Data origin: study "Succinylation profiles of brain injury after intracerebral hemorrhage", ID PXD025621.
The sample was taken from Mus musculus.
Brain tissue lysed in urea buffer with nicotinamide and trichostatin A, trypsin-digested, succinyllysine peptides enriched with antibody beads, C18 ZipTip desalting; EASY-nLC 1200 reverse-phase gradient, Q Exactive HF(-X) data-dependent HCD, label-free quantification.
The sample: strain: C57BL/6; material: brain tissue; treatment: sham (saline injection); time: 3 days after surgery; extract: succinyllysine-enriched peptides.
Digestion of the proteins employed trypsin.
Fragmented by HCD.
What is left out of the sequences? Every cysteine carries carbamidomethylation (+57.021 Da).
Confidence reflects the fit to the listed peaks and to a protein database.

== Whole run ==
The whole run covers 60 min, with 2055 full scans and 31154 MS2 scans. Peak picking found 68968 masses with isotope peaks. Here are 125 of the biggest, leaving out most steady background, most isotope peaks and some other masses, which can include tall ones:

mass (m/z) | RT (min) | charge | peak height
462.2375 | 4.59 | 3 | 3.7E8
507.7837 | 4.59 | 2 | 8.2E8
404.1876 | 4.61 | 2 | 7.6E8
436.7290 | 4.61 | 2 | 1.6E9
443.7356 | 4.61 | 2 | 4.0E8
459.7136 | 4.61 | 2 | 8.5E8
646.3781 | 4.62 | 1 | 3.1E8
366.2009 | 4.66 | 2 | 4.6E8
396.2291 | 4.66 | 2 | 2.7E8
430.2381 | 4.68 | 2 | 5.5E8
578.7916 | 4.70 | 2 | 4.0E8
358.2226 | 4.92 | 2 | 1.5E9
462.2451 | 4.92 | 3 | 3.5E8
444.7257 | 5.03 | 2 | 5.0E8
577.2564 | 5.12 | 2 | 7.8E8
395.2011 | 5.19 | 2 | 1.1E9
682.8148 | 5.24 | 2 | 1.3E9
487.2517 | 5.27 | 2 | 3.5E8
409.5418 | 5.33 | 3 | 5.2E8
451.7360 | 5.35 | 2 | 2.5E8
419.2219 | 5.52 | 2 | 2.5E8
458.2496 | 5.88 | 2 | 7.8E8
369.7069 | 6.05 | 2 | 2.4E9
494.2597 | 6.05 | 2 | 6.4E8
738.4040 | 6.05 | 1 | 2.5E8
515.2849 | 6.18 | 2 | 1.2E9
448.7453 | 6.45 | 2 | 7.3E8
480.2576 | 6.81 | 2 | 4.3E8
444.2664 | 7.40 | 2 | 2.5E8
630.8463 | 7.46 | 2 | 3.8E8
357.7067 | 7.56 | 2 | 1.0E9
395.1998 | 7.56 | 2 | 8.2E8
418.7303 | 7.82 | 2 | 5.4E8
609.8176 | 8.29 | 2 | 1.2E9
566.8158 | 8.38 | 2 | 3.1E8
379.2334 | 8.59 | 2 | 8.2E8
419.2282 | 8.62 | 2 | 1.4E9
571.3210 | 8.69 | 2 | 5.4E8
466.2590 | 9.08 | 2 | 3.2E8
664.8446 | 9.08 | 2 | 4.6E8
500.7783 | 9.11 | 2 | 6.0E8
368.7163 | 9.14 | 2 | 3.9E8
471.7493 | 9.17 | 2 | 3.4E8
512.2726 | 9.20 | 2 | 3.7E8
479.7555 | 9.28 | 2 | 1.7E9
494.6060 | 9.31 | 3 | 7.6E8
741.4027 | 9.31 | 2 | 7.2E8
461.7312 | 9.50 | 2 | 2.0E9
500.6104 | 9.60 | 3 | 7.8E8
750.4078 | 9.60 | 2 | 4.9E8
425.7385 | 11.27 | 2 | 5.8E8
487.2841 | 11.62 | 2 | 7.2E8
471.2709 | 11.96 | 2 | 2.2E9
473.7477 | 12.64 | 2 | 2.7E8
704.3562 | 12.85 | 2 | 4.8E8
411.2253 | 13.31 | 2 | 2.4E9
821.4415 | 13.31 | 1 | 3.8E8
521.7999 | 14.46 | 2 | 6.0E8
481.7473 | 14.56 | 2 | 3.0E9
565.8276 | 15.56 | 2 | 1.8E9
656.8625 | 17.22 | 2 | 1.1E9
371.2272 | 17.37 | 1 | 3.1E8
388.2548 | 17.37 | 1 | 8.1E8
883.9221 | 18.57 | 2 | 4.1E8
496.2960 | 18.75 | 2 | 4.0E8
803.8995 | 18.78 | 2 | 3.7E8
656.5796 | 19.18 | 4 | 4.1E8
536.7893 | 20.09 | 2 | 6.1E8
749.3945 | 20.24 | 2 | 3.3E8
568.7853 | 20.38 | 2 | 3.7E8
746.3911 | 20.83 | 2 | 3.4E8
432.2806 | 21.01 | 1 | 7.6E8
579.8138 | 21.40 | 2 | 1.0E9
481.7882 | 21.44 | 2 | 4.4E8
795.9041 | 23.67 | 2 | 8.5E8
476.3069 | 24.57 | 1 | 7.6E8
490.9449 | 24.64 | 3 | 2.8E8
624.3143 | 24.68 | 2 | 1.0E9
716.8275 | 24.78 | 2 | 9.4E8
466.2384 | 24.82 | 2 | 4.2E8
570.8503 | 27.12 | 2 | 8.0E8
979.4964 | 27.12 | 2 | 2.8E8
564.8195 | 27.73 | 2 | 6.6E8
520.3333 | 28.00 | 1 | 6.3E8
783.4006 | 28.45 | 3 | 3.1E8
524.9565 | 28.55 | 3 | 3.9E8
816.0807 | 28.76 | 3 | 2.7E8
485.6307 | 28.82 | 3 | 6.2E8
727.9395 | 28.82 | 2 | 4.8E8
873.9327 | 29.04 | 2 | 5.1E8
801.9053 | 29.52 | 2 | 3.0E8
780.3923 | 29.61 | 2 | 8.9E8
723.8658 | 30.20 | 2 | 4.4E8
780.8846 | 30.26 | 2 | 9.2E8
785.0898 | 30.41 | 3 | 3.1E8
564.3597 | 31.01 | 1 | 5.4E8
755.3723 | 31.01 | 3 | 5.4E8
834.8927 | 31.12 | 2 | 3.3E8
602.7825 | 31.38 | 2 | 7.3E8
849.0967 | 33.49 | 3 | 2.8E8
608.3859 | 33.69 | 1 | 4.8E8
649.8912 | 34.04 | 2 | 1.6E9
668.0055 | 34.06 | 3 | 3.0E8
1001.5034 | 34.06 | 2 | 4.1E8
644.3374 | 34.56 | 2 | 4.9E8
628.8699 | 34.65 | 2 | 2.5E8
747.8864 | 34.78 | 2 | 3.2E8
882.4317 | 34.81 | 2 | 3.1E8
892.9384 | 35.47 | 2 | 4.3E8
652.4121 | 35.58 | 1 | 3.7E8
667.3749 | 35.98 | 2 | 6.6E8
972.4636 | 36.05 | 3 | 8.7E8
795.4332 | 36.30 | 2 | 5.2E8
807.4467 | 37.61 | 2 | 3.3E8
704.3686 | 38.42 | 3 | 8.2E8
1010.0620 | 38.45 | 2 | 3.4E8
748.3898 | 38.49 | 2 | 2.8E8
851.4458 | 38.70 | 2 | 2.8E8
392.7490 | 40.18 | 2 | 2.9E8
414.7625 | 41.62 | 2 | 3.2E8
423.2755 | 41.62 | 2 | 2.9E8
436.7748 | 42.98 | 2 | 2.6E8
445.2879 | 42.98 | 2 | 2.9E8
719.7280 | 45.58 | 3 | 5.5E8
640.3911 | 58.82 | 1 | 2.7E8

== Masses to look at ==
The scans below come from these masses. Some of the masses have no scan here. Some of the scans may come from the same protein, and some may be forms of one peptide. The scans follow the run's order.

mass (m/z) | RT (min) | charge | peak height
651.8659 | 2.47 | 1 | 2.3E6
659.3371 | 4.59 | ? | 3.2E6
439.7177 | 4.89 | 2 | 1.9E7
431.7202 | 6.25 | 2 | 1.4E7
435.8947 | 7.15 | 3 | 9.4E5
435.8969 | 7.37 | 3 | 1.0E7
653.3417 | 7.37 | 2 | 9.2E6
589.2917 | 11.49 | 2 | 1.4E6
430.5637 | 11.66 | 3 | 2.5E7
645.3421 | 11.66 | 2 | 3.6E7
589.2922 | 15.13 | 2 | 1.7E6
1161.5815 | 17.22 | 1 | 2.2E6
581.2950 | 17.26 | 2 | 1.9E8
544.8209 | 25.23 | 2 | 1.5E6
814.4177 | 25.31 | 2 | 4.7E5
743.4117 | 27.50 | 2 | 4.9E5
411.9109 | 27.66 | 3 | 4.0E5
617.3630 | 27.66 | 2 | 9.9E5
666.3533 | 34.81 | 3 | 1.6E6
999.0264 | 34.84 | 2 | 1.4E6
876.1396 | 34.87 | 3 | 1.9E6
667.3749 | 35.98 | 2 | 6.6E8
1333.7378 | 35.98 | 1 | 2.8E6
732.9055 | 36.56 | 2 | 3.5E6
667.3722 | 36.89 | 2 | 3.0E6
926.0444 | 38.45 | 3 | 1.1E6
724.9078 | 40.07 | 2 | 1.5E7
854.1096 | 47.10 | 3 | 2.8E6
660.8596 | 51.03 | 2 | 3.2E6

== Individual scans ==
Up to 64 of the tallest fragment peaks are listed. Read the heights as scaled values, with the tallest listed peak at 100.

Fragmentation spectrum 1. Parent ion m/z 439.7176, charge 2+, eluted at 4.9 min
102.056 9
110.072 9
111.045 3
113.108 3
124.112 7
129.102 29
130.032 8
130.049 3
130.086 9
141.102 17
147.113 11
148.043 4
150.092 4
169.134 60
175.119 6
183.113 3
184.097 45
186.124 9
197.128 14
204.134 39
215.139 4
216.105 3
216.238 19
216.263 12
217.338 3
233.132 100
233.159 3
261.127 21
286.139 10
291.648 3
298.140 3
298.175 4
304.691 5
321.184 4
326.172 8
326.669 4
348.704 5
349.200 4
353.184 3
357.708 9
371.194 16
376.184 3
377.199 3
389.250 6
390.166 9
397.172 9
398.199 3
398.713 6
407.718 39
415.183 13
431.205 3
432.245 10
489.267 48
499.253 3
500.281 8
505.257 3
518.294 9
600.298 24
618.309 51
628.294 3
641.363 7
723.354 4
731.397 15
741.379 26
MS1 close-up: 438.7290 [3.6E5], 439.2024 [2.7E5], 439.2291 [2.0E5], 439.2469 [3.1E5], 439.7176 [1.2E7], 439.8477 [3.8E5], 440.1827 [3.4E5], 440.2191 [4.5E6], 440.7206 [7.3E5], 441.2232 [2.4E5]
Fragment ions: 102.06 is imm. E, 129.10 is y1-H2O, 130.09 is y1-NH3, 147.11 is y1, 186.12 is y2-H2O, 197.13 is b2-CH4SO, 204.13 is y2, 233.13 is a2, 261.13 is b2, 286.14 is int. GK(+100.02), 326.17 is b3-CH4SO, 390.17 is b3, 397.17 is int. EGK(+100.02)-H2O, 407.72 is precursor-CH4SO++, 415.18 is int. EGK(+100.02), 431.21 is precursor-NH3++, 432.25 is y3, 489.27 is y4, 600.30 is y5-H2O, 618.31 is y5, 731.40 is y6
Proposed sequence: M(+15.99)LEGK(+100.02)GK
Reliability: high, 99%

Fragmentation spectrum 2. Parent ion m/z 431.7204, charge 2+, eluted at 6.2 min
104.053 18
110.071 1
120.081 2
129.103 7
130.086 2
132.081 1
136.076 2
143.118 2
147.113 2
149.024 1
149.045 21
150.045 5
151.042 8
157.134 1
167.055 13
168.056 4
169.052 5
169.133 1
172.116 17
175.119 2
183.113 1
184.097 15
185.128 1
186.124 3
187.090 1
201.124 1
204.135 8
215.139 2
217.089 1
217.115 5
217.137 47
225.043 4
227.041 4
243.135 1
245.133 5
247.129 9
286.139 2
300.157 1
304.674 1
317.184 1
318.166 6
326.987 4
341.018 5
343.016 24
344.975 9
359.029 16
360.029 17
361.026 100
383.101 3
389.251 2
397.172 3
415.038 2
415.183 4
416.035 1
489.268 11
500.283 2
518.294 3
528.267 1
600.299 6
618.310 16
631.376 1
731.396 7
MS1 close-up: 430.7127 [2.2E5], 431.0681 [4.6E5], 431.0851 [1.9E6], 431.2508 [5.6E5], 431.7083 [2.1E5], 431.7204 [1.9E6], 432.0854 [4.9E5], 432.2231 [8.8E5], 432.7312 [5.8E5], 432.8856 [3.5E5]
Against scan 1, this peptide measures about 15.99 Da lighter. The peaks in common include that scan's y1, y2, y4, y5 and y6. Moved by the same mass: scan 1's b2 to 245.13.
Fragment ions: 104.05 is imm. M, 129.10 is y1-H2O, 130.09 is y1-NH3, 147.11 is y1, 186.12 is y2-H2O, 204.14 is y2, 217.14 is a2, 245.13 is b2, 300.16 is int. LEG, 397.17 is int. EGK(+100.02)-H2O, 415.18 is int. EGK(+100.02), 489.27 is y4, 528.27 is int. LEGK(+100.02), 600.30 is y5-H2O, 618.31 is y5, 731.40 is y6
Proposed sequence: MLEGK(+100.02)GK
Reliability: high, 99%

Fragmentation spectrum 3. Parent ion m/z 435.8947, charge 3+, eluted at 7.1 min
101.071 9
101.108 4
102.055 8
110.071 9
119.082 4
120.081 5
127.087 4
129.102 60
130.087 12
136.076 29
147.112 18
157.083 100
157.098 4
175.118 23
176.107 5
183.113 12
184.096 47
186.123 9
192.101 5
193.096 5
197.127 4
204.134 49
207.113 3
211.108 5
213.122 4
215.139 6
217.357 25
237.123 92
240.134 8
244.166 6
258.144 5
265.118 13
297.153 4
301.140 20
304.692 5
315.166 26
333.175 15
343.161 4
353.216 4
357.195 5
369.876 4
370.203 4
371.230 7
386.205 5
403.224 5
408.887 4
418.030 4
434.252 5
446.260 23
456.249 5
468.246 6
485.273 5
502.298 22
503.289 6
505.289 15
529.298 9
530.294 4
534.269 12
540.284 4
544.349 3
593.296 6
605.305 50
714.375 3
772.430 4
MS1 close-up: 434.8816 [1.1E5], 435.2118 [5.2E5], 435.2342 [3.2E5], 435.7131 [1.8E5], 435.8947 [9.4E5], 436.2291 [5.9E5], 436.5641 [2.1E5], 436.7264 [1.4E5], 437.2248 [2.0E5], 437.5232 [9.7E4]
Fragment ions: 101.11 is a1, 102.06 is imm. E, 129.10 is y1-H2O, 130.09 is y1-NH3, 147.11 is y1, 186.12 is y2-H2O, 204.13 is y2, 240.13 is b2-H2O, 258.14 is b2, 297.15 is y5++, 315.17 is y3-H2O, 333.18 is y3, 353.22 is b3-H2O, 357.20 is b5++, 371.23 is b3, 446.26 is y4, 468.25 is b4-NH3, 485.27 is b4, 529.30 is y5-CH4SO, 593.30 is y5
Proposed sequence: KELNK(+100.02)M(+15.99)LEGK
Reliability: high, 99%

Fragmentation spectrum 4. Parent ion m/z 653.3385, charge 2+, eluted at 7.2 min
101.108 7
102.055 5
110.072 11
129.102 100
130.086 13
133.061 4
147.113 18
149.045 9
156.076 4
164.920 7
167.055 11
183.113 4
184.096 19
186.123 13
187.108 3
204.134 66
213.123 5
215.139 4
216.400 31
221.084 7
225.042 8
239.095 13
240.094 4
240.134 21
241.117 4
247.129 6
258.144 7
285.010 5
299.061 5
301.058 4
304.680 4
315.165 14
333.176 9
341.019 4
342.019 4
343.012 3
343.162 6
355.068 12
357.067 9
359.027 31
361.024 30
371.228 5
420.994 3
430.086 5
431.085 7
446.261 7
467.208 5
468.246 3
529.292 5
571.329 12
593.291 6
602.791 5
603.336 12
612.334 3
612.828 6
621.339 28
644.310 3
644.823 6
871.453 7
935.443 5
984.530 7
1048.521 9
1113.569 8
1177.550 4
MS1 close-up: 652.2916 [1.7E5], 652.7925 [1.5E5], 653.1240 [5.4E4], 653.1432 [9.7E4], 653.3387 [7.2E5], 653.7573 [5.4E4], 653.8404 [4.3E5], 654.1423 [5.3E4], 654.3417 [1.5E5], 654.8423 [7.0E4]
The same neutral mass as scan 3, in a different charge state and at about the same time. Recurring here: scan 3's b2, b3, y1, y2, y3, y4 and y5.
Fragment ions: 101.11 is a1, 102.06 is imm. E, 129.10 is y1-H2O, 130.09 is y1-NH3, 147.11 is y1, 186.12 is y2-H2O, 187.11 is y2-NH3, 204.13 is y2, 240.13 is b2-H2O, 241.12 is b2-NH3, 258.14 is b2, 315.17 is y3-H2O, 333.18 is y3, 371.23 is b3, 446.26 is y4, 468.25 is b4-NH3, 529.29 is y5-CH4SO, 593.29 is y5, 621.34 is precursor-CH4SO++, 644.82 is precursor-NH3++, 871.45 is y7-CH4SO, 935.44 is y7, 984.53 is y8-CH4SO, 1048.52 is y8, 1113.57 is y9-CH4SO
Proposed sequence: KELNK(+100.02)M(+15.99)LEGK
Reliability: high, 99%

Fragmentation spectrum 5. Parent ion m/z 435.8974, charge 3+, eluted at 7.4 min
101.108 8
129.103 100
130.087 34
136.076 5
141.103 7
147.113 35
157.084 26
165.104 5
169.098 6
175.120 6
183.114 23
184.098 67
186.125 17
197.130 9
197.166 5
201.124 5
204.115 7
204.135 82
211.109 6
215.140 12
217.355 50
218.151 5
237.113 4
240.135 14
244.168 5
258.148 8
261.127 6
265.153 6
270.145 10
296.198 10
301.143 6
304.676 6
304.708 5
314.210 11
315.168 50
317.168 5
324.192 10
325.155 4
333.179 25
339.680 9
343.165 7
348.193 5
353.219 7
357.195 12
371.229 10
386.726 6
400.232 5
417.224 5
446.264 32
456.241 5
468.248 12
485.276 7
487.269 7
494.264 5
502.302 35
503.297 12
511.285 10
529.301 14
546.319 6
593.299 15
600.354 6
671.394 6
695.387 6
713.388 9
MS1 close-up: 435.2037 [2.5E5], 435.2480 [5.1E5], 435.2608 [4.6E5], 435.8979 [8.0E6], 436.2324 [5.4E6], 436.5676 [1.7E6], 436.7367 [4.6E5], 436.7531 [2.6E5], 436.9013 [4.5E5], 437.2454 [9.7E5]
Same neutral mass as scan 4, at another charge and at about the same time. The peaks in common include scan 4's b2, b3, y1, y2, y3, y4 and y5.
Fragment ions: 101.11 is a1, 129.10 is y1-H2O, 130.09 is y1-NH3, 147.11 is y1, 186.13 is y2-H2O, 204.14 is y2, 240.14 is b2-H2O, 258.15 is b2, 315.17 is y3-H2O, 333.18 is y3, 348.19 is b5-H2O++, 353.22 is b3-H2O, 357.20 is b5++, 371.23 is b3, 446.26 is y4, 468.25 is b4-NH3, 485.28 is b4, 529.30 is y5-CH4SO, 593.30 is y5, 713.39 is b5
Proposed sequence: KELNK(+100.02)M(+15.99)LEGK
Reliability: high, 99%

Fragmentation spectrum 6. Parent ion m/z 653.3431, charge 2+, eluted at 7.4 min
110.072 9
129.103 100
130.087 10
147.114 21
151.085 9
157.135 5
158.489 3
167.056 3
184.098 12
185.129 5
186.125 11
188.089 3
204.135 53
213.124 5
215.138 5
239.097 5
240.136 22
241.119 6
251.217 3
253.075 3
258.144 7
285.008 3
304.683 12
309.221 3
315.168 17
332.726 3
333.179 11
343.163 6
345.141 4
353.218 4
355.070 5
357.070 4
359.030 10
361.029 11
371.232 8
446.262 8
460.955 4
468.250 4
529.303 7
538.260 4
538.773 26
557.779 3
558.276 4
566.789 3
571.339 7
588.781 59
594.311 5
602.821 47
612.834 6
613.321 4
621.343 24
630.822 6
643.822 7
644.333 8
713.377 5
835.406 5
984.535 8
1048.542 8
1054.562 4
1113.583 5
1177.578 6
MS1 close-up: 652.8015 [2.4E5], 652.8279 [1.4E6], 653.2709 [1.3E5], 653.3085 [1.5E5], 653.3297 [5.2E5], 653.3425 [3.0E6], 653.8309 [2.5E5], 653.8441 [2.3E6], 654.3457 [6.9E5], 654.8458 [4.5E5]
Same neutral mass as scan 5, in a different charge state and at about the same time. Shared peaks include scan 5's b2, b3, b5, y1, y2, y3 and y4.
Fragment ions: 129.10 is y1-H2O, 130.09 is y1-NH3, 147.11 is y1, 186.13 is y2-H2O, 204.14 is y2, 240.14 is b2-H2O, 241.12 is b2-NH3, 258.14 is b2, 315.17 is y3-H2O, 333.18 is y3, 353.22 is b3-H2O, 371.23 is b3, 446.26 is y4, 468.25 is b4-NH3, 529.30 is y5-CH4SO, 621.34 is precursor-CH4SO++, 644.33 is precursor-H2O++, 713.38 is b5, 984.54 is y8-CH4SO, 1048.54 is y8, 1113.58 is y9-CH4SO, 1177.58 is y9
Proposed sequence: KELNK(+100.02)M(+15.99)LEGK
Reliability: fairly high, 90%

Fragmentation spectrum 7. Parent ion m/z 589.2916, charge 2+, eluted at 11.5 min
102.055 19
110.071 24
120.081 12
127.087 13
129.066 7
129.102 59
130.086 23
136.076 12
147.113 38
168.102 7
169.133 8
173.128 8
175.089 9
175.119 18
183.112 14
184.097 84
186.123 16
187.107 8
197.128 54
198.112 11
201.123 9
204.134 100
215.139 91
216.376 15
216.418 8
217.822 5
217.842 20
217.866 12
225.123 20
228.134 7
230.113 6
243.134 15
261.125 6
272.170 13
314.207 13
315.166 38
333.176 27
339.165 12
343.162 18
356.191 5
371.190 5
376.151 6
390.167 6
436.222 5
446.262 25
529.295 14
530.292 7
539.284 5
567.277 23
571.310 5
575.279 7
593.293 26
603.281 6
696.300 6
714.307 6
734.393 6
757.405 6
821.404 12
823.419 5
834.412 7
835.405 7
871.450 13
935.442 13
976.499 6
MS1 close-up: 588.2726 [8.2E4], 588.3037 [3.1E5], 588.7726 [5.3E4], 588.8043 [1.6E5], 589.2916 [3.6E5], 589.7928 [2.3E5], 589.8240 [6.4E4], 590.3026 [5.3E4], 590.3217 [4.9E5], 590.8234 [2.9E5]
Compared with scan 3, the neutral mass is about 128.09 Da lighter. Recurring here: scan 3's y1, y2, y3, y4 and y5. Moved by the same mass: that scan's b3 to 243.13 (b2 here).
Fragment ions: 102.06 is a1, 129.10 is y1-H2O, 130.09 is y1-NH3, 147.11 is y1, 186.12 is y2-H2O, 187.11 is y2-NH3, 204.13 is y2, 215.14 is a2, 225.12 is b2-H2O, 228.13 is int. LN, 243.13 is b2, 261.13 is int. M(+15.99)L, 315.17 is y3-H2O, 333.18 is y3, 339.17 is b3-H2O, 343.16 is int. NK(+100.02), 376.15 is int. K(+100.02)M(+15.99), 390.17 is int. M(+15.99)LE, 446.26 is y4, 529.30 is y5-CH4SO, 567.28 is b4-H2O, 575.28 is y5-H2O, 593.29 is y5, 603.28 is int. LNK(+100.02)M(+15.99), 714.31 is b5-H2O, 757.41 is y6-CH4SO, 821.40 is y6, 871.45 is y7-CH4SO, 935.44 is y7
Proposed sequence: ELNK(+100.02)M(+15.99)LEGK
Reliability: high, 99%

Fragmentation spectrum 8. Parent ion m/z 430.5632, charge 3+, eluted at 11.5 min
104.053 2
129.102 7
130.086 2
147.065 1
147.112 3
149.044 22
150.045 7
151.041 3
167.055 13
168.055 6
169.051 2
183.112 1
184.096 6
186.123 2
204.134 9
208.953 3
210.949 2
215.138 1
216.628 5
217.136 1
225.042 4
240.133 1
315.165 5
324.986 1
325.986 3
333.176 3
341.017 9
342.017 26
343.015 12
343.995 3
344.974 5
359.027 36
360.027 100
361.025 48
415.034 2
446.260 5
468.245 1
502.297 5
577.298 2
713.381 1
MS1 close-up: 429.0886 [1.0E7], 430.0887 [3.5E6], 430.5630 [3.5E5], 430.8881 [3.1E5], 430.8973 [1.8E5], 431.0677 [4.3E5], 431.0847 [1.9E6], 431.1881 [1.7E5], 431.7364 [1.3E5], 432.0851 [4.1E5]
Against scan 3, this peptide measures about 15.99 Da lighter. Recurring here: scan 3's y1, y2, y3 and y4. Moved by the same mass: that scan's y5 to 577.30.
Fragment ions: 104.05 is imm. M, 129.10 is y1-H2O, 130.09 is y1-NH3, 147.11 is y1, 186.12 is y2-H2O, 204.13 is y2, 240.13 is b2-H2O, 315.17 is y3-H2O, 333.18 is y3, 446.26 is y4, 468.25 is b4-NH3, 577.30 is y5, 713.38 is b5
Proposed sequence: KELNK(+100.02)MLEGK
Reliability: medium, 80%
Competing matches: K(+100.02)ELNKMLEGK - very low, 5%
The peaks do not settle the modification site.

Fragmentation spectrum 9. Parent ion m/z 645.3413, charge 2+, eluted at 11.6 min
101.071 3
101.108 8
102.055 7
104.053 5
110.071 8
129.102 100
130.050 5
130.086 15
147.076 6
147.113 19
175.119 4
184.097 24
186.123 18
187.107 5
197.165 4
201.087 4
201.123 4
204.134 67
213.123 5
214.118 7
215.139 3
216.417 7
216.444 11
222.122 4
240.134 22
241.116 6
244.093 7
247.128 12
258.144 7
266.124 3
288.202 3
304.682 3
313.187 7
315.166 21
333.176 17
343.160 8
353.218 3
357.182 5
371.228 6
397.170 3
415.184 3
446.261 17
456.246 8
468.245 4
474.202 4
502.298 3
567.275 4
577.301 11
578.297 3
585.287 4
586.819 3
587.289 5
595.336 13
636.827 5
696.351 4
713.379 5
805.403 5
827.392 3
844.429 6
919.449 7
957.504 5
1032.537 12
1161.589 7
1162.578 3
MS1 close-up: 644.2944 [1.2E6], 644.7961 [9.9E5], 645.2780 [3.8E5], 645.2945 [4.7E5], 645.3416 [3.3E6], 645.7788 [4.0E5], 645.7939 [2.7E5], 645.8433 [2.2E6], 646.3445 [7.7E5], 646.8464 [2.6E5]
Compared with scan 3, this peptide measures about 15.99 Da lighter. Shared peaks include scan 3's b2, b3, y1, y2, y3 and y4. Shifted by that mass: that scan's y5 to 577.30.
Fragment ions: 101.11 is a1, 102.06 is imm. E, 104.05 is imm. M, 129.10 is y1-H2O, 130.09 is y1-NH3, 147.11 is y1, 186.12 is y2-H2O, 187.11 is y2-NH3, 204.13 is y2, 240.13 is b2-H2O, 241.12 is b2-NH3, 258.14 is b2, 315.17 is y3-H2O, 333.18 is y3, 343.16 is int. NK(+100.02), 353.22 is b3-H2O, 371.23 is b3, 446.26 is y4, 456.25 is int. LNK(+100.02), 468.25 is b4-NH3, 474.20 is int. NK(+100.02)M, 577.30 is y5, 585.29 is int. ELNK(+100.02), 587.29 is int. LNK(+100.02)M, 636.83 is precursor-NH3++, 696.35 is b5-NH3, 713.38 is b5, 805.40 is y6, 827.39 is b6-NH3, 844.43 is b6, 919.45 is y7, 957.50 is b7, 1032.54 is y8, 1161.59 is y9
Proposed sequence: KELNK(+100.02)MLEGK
Reliability: high, 99%

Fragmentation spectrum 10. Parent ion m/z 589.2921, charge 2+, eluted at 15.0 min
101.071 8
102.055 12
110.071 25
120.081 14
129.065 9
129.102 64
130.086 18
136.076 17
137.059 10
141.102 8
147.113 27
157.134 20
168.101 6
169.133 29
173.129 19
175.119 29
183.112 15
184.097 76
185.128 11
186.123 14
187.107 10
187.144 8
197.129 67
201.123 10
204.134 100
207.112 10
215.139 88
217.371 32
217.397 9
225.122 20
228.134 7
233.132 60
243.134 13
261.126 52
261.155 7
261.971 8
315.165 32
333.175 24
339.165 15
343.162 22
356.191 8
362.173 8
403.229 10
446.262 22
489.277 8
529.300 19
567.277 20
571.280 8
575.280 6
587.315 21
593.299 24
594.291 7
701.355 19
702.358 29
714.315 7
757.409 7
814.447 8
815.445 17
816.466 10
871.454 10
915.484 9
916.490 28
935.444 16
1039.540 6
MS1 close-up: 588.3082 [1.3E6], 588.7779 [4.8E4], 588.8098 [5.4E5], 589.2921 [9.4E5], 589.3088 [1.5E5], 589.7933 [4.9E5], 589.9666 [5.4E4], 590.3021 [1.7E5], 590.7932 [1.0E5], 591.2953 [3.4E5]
The same precursor as scan 7, but 3 min later. The peaks in common include that scan's b2, y1, y2, y3, y4, y5 and y7.
Fragment ions: 102.06 is a1, 129.10 is y1-H2O, 130.09 is y1-NH3, 147.11 is y1, 186.12 is y2-H2O, 187.11 is y2-NH3, 204.13 is y2, 215.14 is a2, 225.12 is b2-H2O, 243.13 is b2, 315.17 is y3-H2O, 333.18 is y3, 339.17 is b3-H2O, 446.26 is y4, 529.30 is y5-CH4SO, 567.28 is b4-H2O, 575.28 is y5-H2O, 593.30 is y5, 714.32 is b5-H2O, 757.41 is y6-CH4SO, 871.45 is y7-CH4SO, 935.44 is y7
Proposed sequence: ELNK(+100.02)M(+15.99)LEGK
Reliability: high, 99%

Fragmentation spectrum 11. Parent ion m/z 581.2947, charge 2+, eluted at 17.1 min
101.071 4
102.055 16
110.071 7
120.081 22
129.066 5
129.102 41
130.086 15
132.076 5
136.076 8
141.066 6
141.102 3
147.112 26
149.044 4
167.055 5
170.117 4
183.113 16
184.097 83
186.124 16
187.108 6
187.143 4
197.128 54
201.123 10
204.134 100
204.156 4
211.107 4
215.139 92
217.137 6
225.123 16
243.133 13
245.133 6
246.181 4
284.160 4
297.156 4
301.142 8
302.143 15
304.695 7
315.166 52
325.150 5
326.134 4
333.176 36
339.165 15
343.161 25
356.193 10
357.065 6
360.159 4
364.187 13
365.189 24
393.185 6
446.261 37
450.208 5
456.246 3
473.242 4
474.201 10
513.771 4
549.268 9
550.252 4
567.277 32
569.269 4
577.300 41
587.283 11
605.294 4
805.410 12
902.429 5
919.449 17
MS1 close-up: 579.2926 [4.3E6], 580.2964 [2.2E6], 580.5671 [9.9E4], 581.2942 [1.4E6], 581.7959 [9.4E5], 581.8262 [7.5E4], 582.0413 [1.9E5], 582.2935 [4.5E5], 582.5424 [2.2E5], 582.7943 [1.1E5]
Relative to scan 7, this peptide measures about 15.99 Da lighter. The peaks in common include that scan's b2, y1, y2, y3 and y4. Shifted by that mass: that scan's y5 to 577.30, y6 to 805.41, y7 to 919.45.
Fragment ions: 102.06 is a1, 129.10 is y1-H2O, 130.09 is y1-NH3, 147.11 is y1, 186.12 is y2-H2O, 187.11 is y2-NH3, 204.13 is y2, 215.14 is a2, 217.14 is int. ML-CO, 225.12 is b2-H2O, 243.13 is b2, 245.13 is int. ML, 315.17 is y3-H2O, 333.18 is y3, 339.17 is b3-H2O, 343.16 is int. NK(+100.02), 360.16 is int. K(+100.02)M, 446.26 is y4, 456.25 is int. LNK(+100.02), 473.24 is int. K(+100.02)ML, 474.20 is int. NK(+100.02)M, 567.28 is b4-H2O, 577.30 is y5, 587.28 is int. LNK(+100.02)M, 805.41 is y6, 902.43 is y7-NH3, 919.45 is y7
Proposed sequence: ELNK(+100.02)MLEGK
Reliability: high, 99%

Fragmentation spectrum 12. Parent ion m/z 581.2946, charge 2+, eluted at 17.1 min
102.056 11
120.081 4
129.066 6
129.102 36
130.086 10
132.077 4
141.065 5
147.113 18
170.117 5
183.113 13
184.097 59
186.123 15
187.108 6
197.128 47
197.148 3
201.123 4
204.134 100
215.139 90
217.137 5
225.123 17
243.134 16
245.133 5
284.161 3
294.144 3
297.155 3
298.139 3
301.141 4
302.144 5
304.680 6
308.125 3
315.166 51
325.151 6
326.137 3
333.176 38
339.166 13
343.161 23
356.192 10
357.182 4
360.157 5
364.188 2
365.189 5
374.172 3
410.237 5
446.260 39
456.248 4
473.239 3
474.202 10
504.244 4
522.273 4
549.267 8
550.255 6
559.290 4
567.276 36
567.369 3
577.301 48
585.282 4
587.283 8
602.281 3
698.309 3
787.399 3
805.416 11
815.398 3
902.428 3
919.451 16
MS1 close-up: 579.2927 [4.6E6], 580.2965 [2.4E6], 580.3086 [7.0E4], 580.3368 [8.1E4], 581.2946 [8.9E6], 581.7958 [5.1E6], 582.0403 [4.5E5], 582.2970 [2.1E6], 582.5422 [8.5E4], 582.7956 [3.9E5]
The same precursor as scan 11 and at about the same time. Shared peaks include that scan's b2, y1, y2, y3, y4, y5, y6 and y7.
Fragment ions: 102.06 is a1, 129.10 is y1-H2O, 130.09 is y1-NH3, 147.11 is y1, 186.12 is y2-H2O, 187.11 is y2-NH3, 204.13 is y2, 215.14 is a2, 217.14 is int. ML-CO, 225.12 is b2-H2O, 243.13 is b2, 245.13 is int. ML, 315.17 is y3-H2O, 333.18 is y3, 339.17 is b3-H2O, 343.16 is int. NK(+100.02), 360.16 is int. K(+100.02)M, 374.17 is int. MLE, 446.26 is y4, 456.25 is int. LNK(+100.02), 473.24 is int. K(+100.02)ML, 474.20 is int. NK(+100.02)M, 559.29 is y5-H2O, 567.28 is b4-H2O, 577.30 is y5, 585.28 is b4, 587.28 is int. LNK(+100.02)M, 602.28 is int. K(+100.02)MLE, 787.40 is y6-H2O, 805.42 is y6, 902.43 is y7-NH3, 919.45 is y7
Proposed sequence: ELNK(+100.02)MLEGK
Reliability: high, 99%

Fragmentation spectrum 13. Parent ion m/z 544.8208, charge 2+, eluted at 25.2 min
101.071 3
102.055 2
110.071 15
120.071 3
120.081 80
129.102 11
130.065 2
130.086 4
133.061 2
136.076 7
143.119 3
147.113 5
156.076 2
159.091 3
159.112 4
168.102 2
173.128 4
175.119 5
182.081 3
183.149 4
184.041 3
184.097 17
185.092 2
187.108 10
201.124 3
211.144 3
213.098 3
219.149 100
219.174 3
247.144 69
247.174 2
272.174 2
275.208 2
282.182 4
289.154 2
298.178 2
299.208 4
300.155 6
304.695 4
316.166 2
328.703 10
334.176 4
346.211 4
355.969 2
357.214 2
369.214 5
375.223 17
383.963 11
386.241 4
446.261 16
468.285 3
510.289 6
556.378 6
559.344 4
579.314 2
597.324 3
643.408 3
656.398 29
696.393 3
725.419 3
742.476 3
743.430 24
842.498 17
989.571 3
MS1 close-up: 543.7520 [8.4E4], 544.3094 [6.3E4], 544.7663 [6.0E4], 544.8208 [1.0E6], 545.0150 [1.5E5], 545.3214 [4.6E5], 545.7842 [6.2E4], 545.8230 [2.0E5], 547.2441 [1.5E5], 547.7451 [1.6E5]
Fragment ions: 120.08 is imm. F, 129.10 is y1-H2O, 130.09 is y1-NH3, 147.11 is y1, 159.11 is int. VS-CO, 183.15 is int. PL-CO, 185.09 is int. SP, 187.11 is int. VS, 211.14 is int. PL, 219.15 is a2, 247.14 is b2, 282.18 is int. PLA, 298.18 is int. SPL, 300.16 is int. AK(+100.02), 316.17 is int. FVS-H2O, 328.70 is y5++, 334.18 is int. FVS, 346.21 is b3, 357.21 is y2-H2O, 369.21 is int. SPLA, 375.22 is y2, 446.26 is y3, 510.29 is int. PLAK(+100.02), 559.34 is y4, 656.40 is y5, 725.42 is y6-H2O, 743.43 is y6, 842.50 is y7, 989.57 is y8
Proposed sequence: VFVSPLAK(+100.02)K
Reliability: high, 99%

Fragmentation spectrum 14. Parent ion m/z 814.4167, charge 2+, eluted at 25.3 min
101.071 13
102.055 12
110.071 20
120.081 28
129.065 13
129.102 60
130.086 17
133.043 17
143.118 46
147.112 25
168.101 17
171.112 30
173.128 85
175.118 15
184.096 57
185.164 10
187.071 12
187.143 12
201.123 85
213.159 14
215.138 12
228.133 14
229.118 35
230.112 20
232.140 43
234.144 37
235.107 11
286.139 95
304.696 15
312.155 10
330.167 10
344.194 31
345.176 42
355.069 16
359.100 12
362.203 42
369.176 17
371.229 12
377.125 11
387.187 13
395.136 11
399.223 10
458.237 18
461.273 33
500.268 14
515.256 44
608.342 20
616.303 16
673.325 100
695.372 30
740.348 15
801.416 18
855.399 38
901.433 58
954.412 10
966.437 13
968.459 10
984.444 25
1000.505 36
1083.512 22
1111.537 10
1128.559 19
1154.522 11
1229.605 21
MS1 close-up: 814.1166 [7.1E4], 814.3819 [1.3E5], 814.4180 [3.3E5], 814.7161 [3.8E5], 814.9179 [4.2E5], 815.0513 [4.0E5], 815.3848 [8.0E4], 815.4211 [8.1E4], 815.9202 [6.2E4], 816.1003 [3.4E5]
Fragment ions: 101.07 is imm. Q, 102.06 is imm. E, 143.12 is a2, 171.11 is b2, 175.12 is y1, 232.14 is y2, 286.14 is b3, 312.16 is int. DLT-H2O, 330.17 is int. DLT, 369.18 is int. K(+100.02)GT-H2O, 371.23 is a4, 387.19 is int. K(+100.02)GT, 399.22 is b4, 458.24 is y4, 500.27 is b5, 515.26 is y5, 616.30 is y6, 673.33 is y7, 901.43 is y8, 1000.51 is y9, 1111.54 is y10-NH3, 1128.56 is y10, 1229.61 is y11
Proposed sequence: GIDLTQVK(+100.02)GTGPEGR
Reliability: high, 99%

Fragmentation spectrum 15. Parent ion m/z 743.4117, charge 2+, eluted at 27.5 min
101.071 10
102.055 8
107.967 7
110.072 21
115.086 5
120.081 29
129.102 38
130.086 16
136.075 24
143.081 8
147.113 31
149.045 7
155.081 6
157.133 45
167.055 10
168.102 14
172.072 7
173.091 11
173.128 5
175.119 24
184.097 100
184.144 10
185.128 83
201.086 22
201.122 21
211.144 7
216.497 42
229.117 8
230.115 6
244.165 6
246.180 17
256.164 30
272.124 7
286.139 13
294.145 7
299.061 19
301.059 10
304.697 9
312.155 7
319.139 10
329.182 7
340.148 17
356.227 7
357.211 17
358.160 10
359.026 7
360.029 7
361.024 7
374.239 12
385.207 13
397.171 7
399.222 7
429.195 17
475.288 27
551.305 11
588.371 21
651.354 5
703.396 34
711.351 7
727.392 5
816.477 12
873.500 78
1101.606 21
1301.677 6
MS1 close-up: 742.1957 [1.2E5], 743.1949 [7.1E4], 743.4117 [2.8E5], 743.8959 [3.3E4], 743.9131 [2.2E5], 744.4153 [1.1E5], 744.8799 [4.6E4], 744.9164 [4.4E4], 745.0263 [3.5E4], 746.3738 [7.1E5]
Fragment ions: 101.07 is imm. Q, 102.06 is imm. E, 115.09 is int. AA-CO, 129.10 is y1-H2O, 130.09 is y1-NH3, 143.08 is int. AA, 147.11 is y1, 157.13 is a2, 173.09 is int. AE-CO, 185.13 is b2, 201.09 is int. AE, 201.12 is int. ID-CO, 229.12 is int. ID, 230.12 is int. TQ, 246.18 is y2, 256.16 is b3, 272.12 is int. AAE, 286.14 is int. K(+100.02)G, 329.18 is int. TQV, 340.15 is int. EK(+100.02)-H2O, 356.23 is y3-H2O, 357.21 is y3-NH3, 358.16 is int. EK(+100.02), 374.24 is y3, 385.21 is b4, 399.22 is int. K(+100.02)GI, 429.20 is int. AEK(+100.02), 475.29 is y4, 551.31 is y9++, 588.37 is y5, 651.35 is y11++, 703.40 is y6, 816.48 is y7, 873.50 is y8, 1101.61 is y9, 1301.68 is y11
Proposed sequence: LAAEK(+100.02)GIDLTQVK
Reliability: high, 99%

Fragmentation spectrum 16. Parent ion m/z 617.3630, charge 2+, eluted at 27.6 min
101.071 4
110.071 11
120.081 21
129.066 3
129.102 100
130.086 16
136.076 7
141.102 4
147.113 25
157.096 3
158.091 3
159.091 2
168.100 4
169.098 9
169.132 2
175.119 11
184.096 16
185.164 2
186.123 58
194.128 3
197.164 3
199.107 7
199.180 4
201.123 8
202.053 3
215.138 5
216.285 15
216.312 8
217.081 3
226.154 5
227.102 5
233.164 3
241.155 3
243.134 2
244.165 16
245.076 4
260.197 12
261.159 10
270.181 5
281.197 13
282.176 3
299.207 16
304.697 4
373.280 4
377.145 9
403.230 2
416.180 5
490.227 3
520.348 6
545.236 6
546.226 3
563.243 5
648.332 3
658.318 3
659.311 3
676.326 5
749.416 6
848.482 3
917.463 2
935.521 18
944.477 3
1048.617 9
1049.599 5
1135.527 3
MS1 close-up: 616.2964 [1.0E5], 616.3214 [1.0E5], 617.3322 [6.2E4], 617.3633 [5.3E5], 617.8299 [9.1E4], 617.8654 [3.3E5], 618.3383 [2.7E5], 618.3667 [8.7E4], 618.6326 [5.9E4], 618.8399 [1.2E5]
Fragment ions: 120.08 is imm. F, 129.10 is y1-H2O, 130.09 is y1-NH3, 147.11 is y1, 169.10 is b2-NH3, 186.12 is b2, 260.20 is y2, 281.20 is b3-H2O, 299.21 is b3, 373.28 is y3, 377.15 is int. NDF, 416.18 is int. SVND, 490.23 is int. NDFI, 520.35 is y4, 749.42 is y6, 848.48 is y7, 935.52 is y8
Proposed sequence: GKISVNDFIIK
Reliability: high, 99%

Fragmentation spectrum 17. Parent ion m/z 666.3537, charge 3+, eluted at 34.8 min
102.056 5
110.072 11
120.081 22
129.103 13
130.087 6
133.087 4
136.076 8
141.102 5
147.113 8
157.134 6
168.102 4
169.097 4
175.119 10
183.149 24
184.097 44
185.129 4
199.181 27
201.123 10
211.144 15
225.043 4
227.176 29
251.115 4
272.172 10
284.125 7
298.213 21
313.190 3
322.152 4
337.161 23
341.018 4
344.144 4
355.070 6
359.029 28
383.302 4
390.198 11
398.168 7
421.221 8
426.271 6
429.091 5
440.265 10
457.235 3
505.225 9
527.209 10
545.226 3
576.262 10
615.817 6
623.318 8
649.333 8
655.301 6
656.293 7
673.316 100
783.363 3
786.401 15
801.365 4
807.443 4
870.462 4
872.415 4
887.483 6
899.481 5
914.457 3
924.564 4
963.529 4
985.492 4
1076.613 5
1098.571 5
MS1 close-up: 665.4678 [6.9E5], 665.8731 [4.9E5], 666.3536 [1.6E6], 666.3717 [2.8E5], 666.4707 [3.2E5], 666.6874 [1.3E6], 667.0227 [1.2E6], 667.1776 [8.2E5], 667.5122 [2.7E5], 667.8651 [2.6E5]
Fragment ions: 102.06 is imm. E, 129.10 is y1-H2O, 130.09 is y1-NH3, 141.10 is int. PA-CO, 147.11 is y1, 157.13 is int. LA-CO, 169.10 is int. PA, 183.15 is int. IP-CO, 185.13 is int. LA, 199.18 is a2, 211.14 is int. IP, 227.18 is b2, 284.13 is int. PAD, 298.21 is b3, 337.16 is y6++, 344.14 is int. DK(+100.02), 390.20 is y3, 398.17 is int. PADN, 505.23 is y4, 527.21 is int. PADNE, 576.26 is y5, 655.30 is y6-H2O, 656.29 is y6-NH3, 673.32 is y6, 786.40 is y7, 870.46 is b9, 899.48 is y8, 1098.57 is b10
Proposed sequence: ILAIGASEDK(+100.02)LIPADNEK
Reliability: fairly high, 90%

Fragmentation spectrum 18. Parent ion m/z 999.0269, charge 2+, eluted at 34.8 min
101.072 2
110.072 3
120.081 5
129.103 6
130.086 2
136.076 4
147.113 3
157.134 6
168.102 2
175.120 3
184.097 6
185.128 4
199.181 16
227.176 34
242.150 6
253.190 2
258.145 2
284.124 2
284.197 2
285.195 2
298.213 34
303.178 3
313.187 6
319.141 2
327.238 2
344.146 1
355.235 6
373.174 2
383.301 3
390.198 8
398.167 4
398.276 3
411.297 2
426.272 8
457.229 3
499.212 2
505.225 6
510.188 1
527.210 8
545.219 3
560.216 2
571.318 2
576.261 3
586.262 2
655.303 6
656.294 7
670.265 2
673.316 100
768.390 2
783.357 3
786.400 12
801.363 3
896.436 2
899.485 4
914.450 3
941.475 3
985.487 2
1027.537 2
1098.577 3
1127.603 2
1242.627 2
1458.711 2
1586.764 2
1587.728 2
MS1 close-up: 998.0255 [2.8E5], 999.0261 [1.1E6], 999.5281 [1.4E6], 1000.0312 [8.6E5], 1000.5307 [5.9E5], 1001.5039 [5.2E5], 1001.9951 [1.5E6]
The same neutral mass as scan 17, in a different charge state and at about the same time. Shared peaks include scan 17's b10, y1, y3, y4, y5, y6, y7 and y8.
Fragment ions: 129.10 is y1-H2O, 130.09 is y1-NH3, 147.11 is y1, 157.13 is int. LA-CO, 185.13 is int. LA, 199.18 is a2, 227.18 is b2, 242.15 is int. AIG, 258.15 is y2-H2O, 284.12 is int. PAD, 298.21 is b3, 313.19 is int. AIGA, 344.15 is int. DK(+100.02), 355.24 is int. LAIG, 373.17 is y3-NH3, 383.30 is a4, 390.20 is y3, 398.17 is int. PADN, 411.30 is b4, 457.23 is int. DK(+100.02)L, 505.23 is y4, 527.21 is int. PADNE, 576.26 is y5, 655.30 is y6-H2O, 656.29 is y6-NH3, 673.32 is y6, 768.39 is y7-H2O, 786.40 is y7, 899.49 is y8, 1098.58 is b10, 1127.60 is y9, 1242.63 is y10, 1458.71 is y12, 1586.76 is y14
Proposed sequence: ILAIGASEDK(+100.02)LIPADNEK
Reliability: fairly high, 90%

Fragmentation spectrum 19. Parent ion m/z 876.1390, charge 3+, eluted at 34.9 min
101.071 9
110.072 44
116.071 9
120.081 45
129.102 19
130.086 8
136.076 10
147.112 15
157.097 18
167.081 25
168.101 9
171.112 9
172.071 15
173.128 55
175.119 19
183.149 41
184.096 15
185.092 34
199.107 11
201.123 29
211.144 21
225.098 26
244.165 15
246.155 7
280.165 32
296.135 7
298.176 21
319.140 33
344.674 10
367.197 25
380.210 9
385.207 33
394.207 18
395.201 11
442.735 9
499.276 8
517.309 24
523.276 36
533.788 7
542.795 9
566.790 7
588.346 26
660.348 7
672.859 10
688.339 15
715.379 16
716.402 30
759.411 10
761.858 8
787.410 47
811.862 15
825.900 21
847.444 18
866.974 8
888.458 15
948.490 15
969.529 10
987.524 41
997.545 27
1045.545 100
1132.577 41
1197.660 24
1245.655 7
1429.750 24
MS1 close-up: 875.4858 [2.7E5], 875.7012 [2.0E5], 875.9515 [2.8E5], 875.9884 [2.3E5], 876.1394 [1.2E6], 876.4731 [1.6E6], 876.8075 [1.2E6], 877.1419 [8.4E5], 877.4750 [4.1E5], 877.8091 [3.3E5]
Fragment ions: 101.07 is imm. Q, 110.07 is imm. H, 157.10 is int. PS-CO, 167.08 is int. PS-H2O, 171.11 is int. PT-CO, 173.13 is a2, 175.12 is y1, 183.15 is int. LP-CO, 185.09 is int. PS, 199.11 is int. PT, 201.12 is b2, 211.14 is int. LP, 246.16 is y2, 280.17 is b3-H2O, 298.18 is b3, 385.21 is int. PSLS, 517.31 is y5, 523.28 is y10++, 533.79 is b9-H2O++, 542.80 is b9++, 566.79 is y11++, 588.35 is y6, 660.35 is b6, 688.34 is int. PPHQK(+100.02), 715.38 is y14++, 716.40 is y7, 787.41 is int. PPHQK(+100.02)V, 847.44 is y8, 888.46 is b7, 948.49 is y9, 987.52 is b8, 1045.55 is y10, 1132.58 is y11, 1197.66 is b10, 1245.66 is y12, 1429.75 is y14
Proposed sequence: SLPPHQK(+100.02)VPLPSLSPTMQAGTIAR
Reliability: fairly high, 90%

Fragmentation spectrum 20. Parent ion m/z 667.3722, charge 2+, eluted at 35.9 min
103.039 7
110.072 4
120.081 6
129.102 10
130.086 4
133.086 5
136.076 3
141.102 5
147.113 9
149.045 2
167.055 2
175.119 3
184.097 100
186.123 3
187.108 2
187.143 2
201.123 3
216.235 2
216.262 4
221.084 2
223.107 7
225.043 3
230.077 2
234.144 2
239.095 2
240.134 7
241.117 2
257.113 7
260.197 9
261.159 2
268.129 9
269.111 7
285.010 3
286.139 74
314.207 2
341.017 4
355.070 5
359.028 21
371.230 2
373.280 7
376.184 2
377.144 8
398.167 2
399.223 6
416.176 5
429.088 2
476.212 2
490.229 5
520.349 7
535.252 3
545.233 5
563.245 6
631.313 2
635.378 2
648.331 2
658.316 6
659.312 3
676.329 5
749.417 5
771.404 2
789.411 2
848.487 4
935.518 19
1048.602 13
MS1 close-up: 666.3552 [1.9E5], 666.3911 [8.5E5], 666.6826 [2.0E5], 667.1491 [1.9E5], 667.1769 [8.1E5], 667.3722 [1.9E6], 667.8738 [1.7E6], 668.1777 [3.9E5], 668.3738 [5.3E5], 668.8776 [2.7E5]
Compared with scan 16, this peptide measures about 100.02 Da heavier. Shared peaks include scan 16's y1, y2, y3, y4, y6, y7 and y8. Shifted by that mass: that scan's b2 to 286.14, b3 to 399.22.
Fragment ions: 120.08 is imm. F, 129.10 is y1-H2O, 130.09 is y1-NH3, 147.11 is y1, 260.20 is y2, 268.13 is b2-H2O, 269.11 is b2-NH3, 286.14 is b2, 371.23 is a3, 373.28 is y3, 376.18 is int. DFI, 377.14 is int. NDF, 399.22 is b3, 416.18 is int. SVND, 476.21 is int. VNDF, 490.23 is int. NDFI, 520.35 is y4, 635.38 is y5, 749.42 is y6, 848.49 is y7, 935.52 is y8, 1048.60 is y9
Proposed sequence: GK(+100.02)ISVNDFIIK
Reliability: high, 99%

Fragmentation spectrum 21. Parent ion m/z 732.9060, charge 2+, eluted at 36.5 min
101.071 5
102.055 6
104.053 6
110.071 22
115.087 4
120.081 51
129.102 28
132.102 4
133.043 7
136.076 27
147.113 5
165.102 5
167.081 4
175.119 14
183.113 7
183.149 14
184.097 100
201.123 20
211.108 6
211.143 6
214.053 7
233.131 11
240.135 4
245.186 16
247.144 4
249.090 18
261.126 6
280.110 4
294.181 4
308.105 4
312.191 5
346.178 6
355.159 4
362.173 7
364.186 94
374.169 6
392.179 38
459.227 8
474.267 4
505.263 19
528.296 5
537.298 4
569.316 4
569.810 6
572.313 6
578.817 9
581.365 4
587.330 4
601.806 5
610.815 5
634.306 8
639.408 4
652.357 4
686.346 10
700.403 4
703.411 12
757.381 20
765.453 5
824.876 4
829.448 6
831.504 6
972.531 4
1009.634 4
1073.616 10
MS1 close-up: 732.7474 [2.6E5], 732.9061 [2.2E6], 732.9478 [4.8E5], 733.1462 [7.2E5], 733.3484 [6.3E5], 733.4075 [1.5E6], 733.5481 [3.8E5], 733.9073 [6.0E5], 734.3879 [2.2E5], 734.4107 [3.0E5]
Fragment ions: 102.06 is imm. E, 104.05 is imm. M, 132.10 is y1, 136.08 is imm. Y, 201.12 is a1, 245.19 is y2, 294.18 is int. PIT-H2O, 312.19 is int. PIT, 362.17 is int. ITM(+15.99), 364.19 is a2, 374.17 is b2-H2O, 392.18 is b2, 459.23 is int. PITM(+15.99), 505.26 is b3, 528.30 is b8-H2O++, 537.30 is b8++, 572.31 is int. PITM(+15.99)L, 601.81 is b9-H2O++, 610.82 is b9++, 634.31 is b4, 639.41 is y6-CH4SO, 703.41 is y6, 831.50 is y7, 972.53 is b7, 1009.63 is y9-CH4SO, 1073.62 is y9
Proposed sequence: K(+100.02)YLEKPITM(+15.99)LL
Reliability: high, 99%

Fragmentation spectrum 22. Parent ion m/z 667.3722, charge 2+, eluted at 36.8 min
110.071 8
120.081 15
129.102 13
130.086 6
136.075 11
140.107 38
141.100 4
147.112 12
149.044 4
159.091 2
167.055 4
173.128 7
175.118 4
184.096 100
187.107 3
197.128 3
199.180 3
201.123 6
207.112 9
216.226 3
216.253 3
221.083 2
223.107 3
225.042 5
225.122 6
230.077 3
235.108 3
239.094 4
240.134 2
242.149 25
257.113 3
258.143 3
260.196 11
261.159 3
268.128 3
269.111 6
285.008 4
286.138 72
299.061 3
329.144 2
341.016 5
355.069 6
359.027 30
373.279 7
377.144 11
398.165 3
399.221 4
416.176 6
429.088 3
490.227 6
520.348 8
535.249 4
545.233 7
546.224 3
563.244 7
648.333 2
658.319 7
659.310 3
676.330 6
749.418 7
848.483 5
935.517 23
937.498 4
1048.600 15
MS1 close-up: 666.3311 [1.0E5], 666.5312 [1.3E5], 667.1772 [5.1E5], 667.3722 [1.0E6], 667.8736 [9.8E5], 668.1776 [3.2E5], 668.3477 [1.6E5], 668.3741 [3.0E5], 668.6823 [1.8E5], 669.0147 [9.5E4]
The same precursor as scan 20. The peaks in common include that scan's y1, y2, y3, y4, y6, y7, y8 and y9.
Fragment ions: 120.08 is imm. F, 129.10 is y1-H2O, 130.09 is y1-NH3, 147.11 is y1, 258.14 is a2, 260.20 is y2, 268.13 is b2-H2O, 269.11 is b2-NH3, 286.14 is b2, 329.14 is int. VND, 373.28 is y3, 377.14 is int. NDF, 399.22 is b3, 416.18 is int. SVND, 490.23 is int. NDFI, 520.35 is y4, 749.42 is y6, 848.48 is y7, 935.52 is y8, 1048.60 is y9
Proposed sequence: GK(+100.02)ISVNDFIIK
Reliability: high, 99%

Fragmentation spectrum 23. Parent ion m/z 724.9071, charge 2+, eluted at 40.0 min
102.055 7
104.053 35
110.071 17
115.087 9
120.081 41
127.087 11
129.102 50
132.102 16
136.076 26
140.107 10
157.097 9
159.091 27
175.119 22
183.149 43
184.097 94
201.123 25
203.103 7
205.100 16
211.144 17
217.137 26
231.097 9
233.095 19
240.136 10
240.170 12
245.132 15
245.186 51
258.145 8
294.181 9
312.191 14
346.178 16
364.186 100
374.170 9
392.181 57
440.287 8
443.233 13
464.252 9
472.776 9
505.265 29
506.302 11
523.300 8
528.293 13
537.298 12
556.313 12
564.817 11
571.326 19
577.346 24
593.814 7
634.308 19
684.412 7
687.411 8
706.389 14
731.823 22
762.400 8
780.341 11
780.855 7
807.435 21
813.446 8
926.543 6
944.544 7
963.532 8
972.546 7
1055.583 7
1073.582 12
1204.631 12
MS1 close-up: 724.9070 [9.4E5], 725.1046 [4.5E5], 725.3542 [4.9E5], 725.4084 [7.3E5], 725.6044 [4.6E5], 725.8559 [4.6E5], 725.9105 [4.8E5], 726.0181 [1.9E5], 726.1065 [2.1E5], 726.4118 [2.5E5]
Relative to scan 21, the neutral mass is about 16.00 Da lighter. Shared peaks include that scan's b2, b3, b4, b7, b8++, y1 and y2. Shifted by that mass: scan 21's y6 to 687.41.
Fragment ions: 102.06 is imm. E, 104.05 is imm. M, 132.10 is y1, 136.08 is imm. Y, 201.12 is a1, 245.19 is y2, 294.18 is int. PIT-H2O, 312.19 is int. PIT, 346.18 is int. ITM, 364.19 is a2, 374.17 is b2-H2O, 392.18 is b2, 440.29 is int. KPIT, 443.23 is int. PITM, 472.78 is y8++, 505.27 is b3, 528.29 is b8-H2O++, 537.30 is b8++, 556.31 is int. PITML, 593.81 is b9-H2O++, 634.31 is b4, 687.41 is y6, 762.40 is b5, 926.54 is y8-H2O, 944.54 is y8, 972.55 is b7, 1055.58 is b8-H2O, 1073.58 is b8, 1204.63 is b9
Proposed sequence: K(+100.02)YLEKPITMLL
Reliability: high, 99%

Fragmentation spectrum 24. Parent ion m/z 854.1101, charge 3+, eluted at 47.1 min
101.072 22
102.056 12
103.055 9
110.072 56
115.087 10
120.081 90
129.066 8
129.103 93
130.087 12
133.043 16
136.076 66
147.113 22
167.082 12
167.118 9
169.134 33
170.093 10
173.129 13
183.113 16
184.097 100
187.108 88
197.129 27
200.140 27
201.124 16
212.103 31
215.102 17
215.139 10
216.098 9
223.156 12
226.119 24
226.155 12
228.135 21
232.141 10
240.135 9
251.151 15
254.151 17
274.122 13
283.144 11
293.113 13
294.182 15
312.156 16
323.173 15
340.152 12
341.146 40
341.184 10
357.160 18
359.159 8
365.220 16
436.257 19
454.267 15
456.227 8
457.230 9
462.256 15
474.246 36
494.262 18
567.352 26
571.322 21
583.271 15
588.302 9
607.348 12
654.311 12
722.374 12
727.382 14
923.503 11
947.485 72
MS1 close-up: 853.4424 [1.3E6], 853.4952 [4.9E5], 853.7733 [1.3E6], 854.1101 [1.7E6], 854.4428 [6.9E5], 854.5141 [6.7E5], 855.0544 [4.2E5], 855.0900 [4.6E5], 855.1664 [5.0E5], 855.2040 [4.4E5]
Fragment ions: 101.07 is imm. Q, 102.06 is imm. E, 120.08 is imm. F, 129.10 is y1-H2O, 130.09 is y1-NH3, 133.04 is imm. C(cam), 147.11 is y1, 183.11 is y3++, 187.11 is a2, 215.10 is b2, 254.15 is int. PVG, 294.18 is y2, 312.16 is b3, 341.15 is int. PQD, 341.18 is int. PVGS, 365.22 is y3, 454.27 is int. PVGSI, 457.23 is int. VEK(+100.02), 474.25 is y8++, 494.26 is y4, 567.35 is int. PVGSII, 583.27 is int. EK(+100.02)PQ, 588.30 is y9++, 607.35 is y5, 654.31 is int. PQDIEA, 722.37 is y6, 947.49 is y8
Proposed sequence: DVPVGSIICITVEK(+100.02)PQDIEAFK isolated at M+2
Reliability: low, 40%
Competing matches: other - low, 60%

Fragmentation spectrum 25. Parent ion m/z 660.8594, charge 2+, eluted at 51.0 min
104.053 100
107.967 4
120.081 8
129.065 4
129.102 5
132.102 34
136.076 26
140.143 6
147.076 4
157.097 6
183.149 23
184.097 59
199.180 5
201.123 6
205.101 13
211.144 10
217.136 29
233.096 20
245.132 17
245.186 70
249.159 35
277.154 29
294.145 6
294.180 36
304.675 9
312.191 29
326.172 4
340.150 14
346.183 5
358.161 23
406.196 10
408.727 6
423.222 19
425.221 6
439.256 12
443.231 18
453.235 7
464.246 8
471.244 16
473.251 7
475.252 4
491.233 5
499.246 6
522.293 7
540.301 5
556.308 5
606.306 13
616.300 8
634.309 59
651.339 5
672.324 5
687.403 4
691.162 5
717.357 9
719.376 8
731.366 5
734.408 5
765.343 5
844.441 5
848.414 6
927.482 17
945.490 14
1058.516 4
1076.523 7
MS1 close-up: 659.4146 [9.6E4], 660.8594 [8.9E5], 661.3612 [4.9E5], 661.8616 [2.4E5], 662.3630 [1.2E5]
Relative to scan 23, the neutral mass is about 128.10 Da lighter. Recurring here: that scan's y1, y2 and y6. Shifted by that mass, divided by the ion's charge: that scan's b5 to 634.31 (b4 here), b7 to 844.44 (b6 here), b8 to 945.49 (b7 here), b8++ to 473.25 (b7++ here), b9 to 1076.52 (b8 here).
Fragment ions: 104.05 is imm. M, 132.10 is y1, 136.08 is imm. Y, 183.15 is int. PI-CO, 205.10 is int. TM-CO, 211.14 is int. PI, 217.14 is int. ML-CO, 233.10 is int. TM, 245.13 is int. ML, 245.19 is y2, 249.16 is a2, 277.15 is b2, 294.18 is int. PIT-H2O, 312.19 is int. PIT, 326.17 is int. K(+100.02)P, 340.15 is int. EK(+100.02)-H2O, 358.16 is int. EK(+100.02), 406.20 is b3, 439.26 is int. K(+100.02)PI, 443.23 is int. PITM, 453.24 is int. LEK(+100.02)-H2O, 464.25 is b7-H2O++, 471.24 is int. LEK(+100.02), 473.25 is b7++, 540.30 is int. K(+100.02)PIT, 616.30 is b4-H2O, 634.31 is b4, 687.40 is y6, 731.37 is b5, 844.44 is b6, 927.48 is b7-H2O, 945.49 is b7, 1058.52 is b8-H2O, 1076.52 is b8
Proposed sequence: YLEK(+100.02)PITMLL
Reliability: high, 99%

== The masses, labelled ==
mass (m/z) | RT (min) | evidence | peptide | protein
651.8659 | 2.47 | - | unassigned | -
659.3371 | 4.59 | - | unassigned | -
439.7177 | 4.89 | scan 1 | M(+15.99)LEGK(+100.02)GK | Dlat
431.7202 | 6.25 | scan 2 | MLEGK(+100.02)GK | Dlat
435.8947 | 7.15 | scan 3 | KELNK(+100.02)M(+15.99)LEGK | Dlat
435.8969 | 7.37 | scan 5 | KELNK(+100.02)M(+15.99)LEGK | Dlat
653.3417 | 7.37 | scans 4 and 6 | KELNK(+100.02)M(+15.99)LEGK | Dlat
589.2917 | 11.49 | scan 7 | ELNK(+100.02)M(+15.99)LEGK | Dlat
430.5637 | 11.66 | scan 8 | KELNK(+100.02)MLEGK (site uncertain) | Dlat
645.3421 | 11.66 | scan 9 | KELNK(+100.02)MLEGK | Dlat
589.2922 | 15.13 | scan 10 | ELNK(+100.02)M(+15.99)LEGK | Dlat
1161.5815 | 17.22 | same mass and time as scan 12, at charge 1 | ELNK(+100.02)MLEGK | Dlat
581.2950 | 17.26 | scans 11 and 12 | ELNK(+100.02)MLEGK | Dlat
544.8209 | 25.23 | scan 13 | VFVSPLAK(+100.02)K | Dlat
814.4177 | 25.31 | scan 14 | GIDLTQVK(+100.02)GTGPEGR | Dlat
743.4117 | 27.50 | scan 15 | LAAEK(+100.02)GIDLTQVK | Dlat
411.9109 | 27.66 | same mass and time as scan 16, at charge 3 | GKISVNDFIIK | Dlat
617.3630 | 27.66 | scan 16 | GKISVNDFIIK | Dlat
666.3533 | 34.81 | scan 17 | ILAIGASEDK(+100.02)LIPADNEK | Dlat
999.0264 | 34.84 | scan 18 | ILAIGASEDK(+100.02)LIPADNEK | Dlat
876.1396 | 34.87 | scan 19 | SLPPHQK(+100.02)VPLPSLSPTMQAGTIAR | Dlat
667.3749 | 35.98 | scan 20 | GK(+100.02)ISVNDFIIK | Dlat
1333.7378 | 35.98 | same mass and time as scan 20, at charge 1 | GK(+100.02)ISVNDFIIK | Dlat
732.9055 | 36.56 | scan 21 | K(+100.02)YLEKPITM(+15.99)LL | Dlat
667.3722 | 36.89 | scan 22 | GK(+100.02)ISVNDFIIK | Dlat
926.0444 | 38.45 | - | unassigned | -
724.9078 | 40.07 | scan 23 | K(+100.02)YLEKPITMLL | Dlat
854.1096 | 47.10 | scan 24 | DVPVGSIICITVEK(+100.02)PQDIEAFK isolated at M+2 (only a guess) | Dlat, if the peptide is right
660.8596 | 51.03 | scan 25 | YLEK(+100.02)PITMLL | Dlat

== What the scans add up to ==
- Scans 1, 2, 3, 4, 5, 6, 7, 8, 9, 10, 11, 12, 13, 14, 15, 16, 17, 18, 19, 20, 21, 22, 23 and 25: 11 peptides of Dihydrolipoyllysine-residue acetyltransferase component of pyruvate dehydrogenase complex, mitochondrial (Dlat, Q8BMF4). These scans cover residues 86-109, 350-378, 457-477, 582-599 and 632-642 of its 642 residues. Scan 24 may belong here too.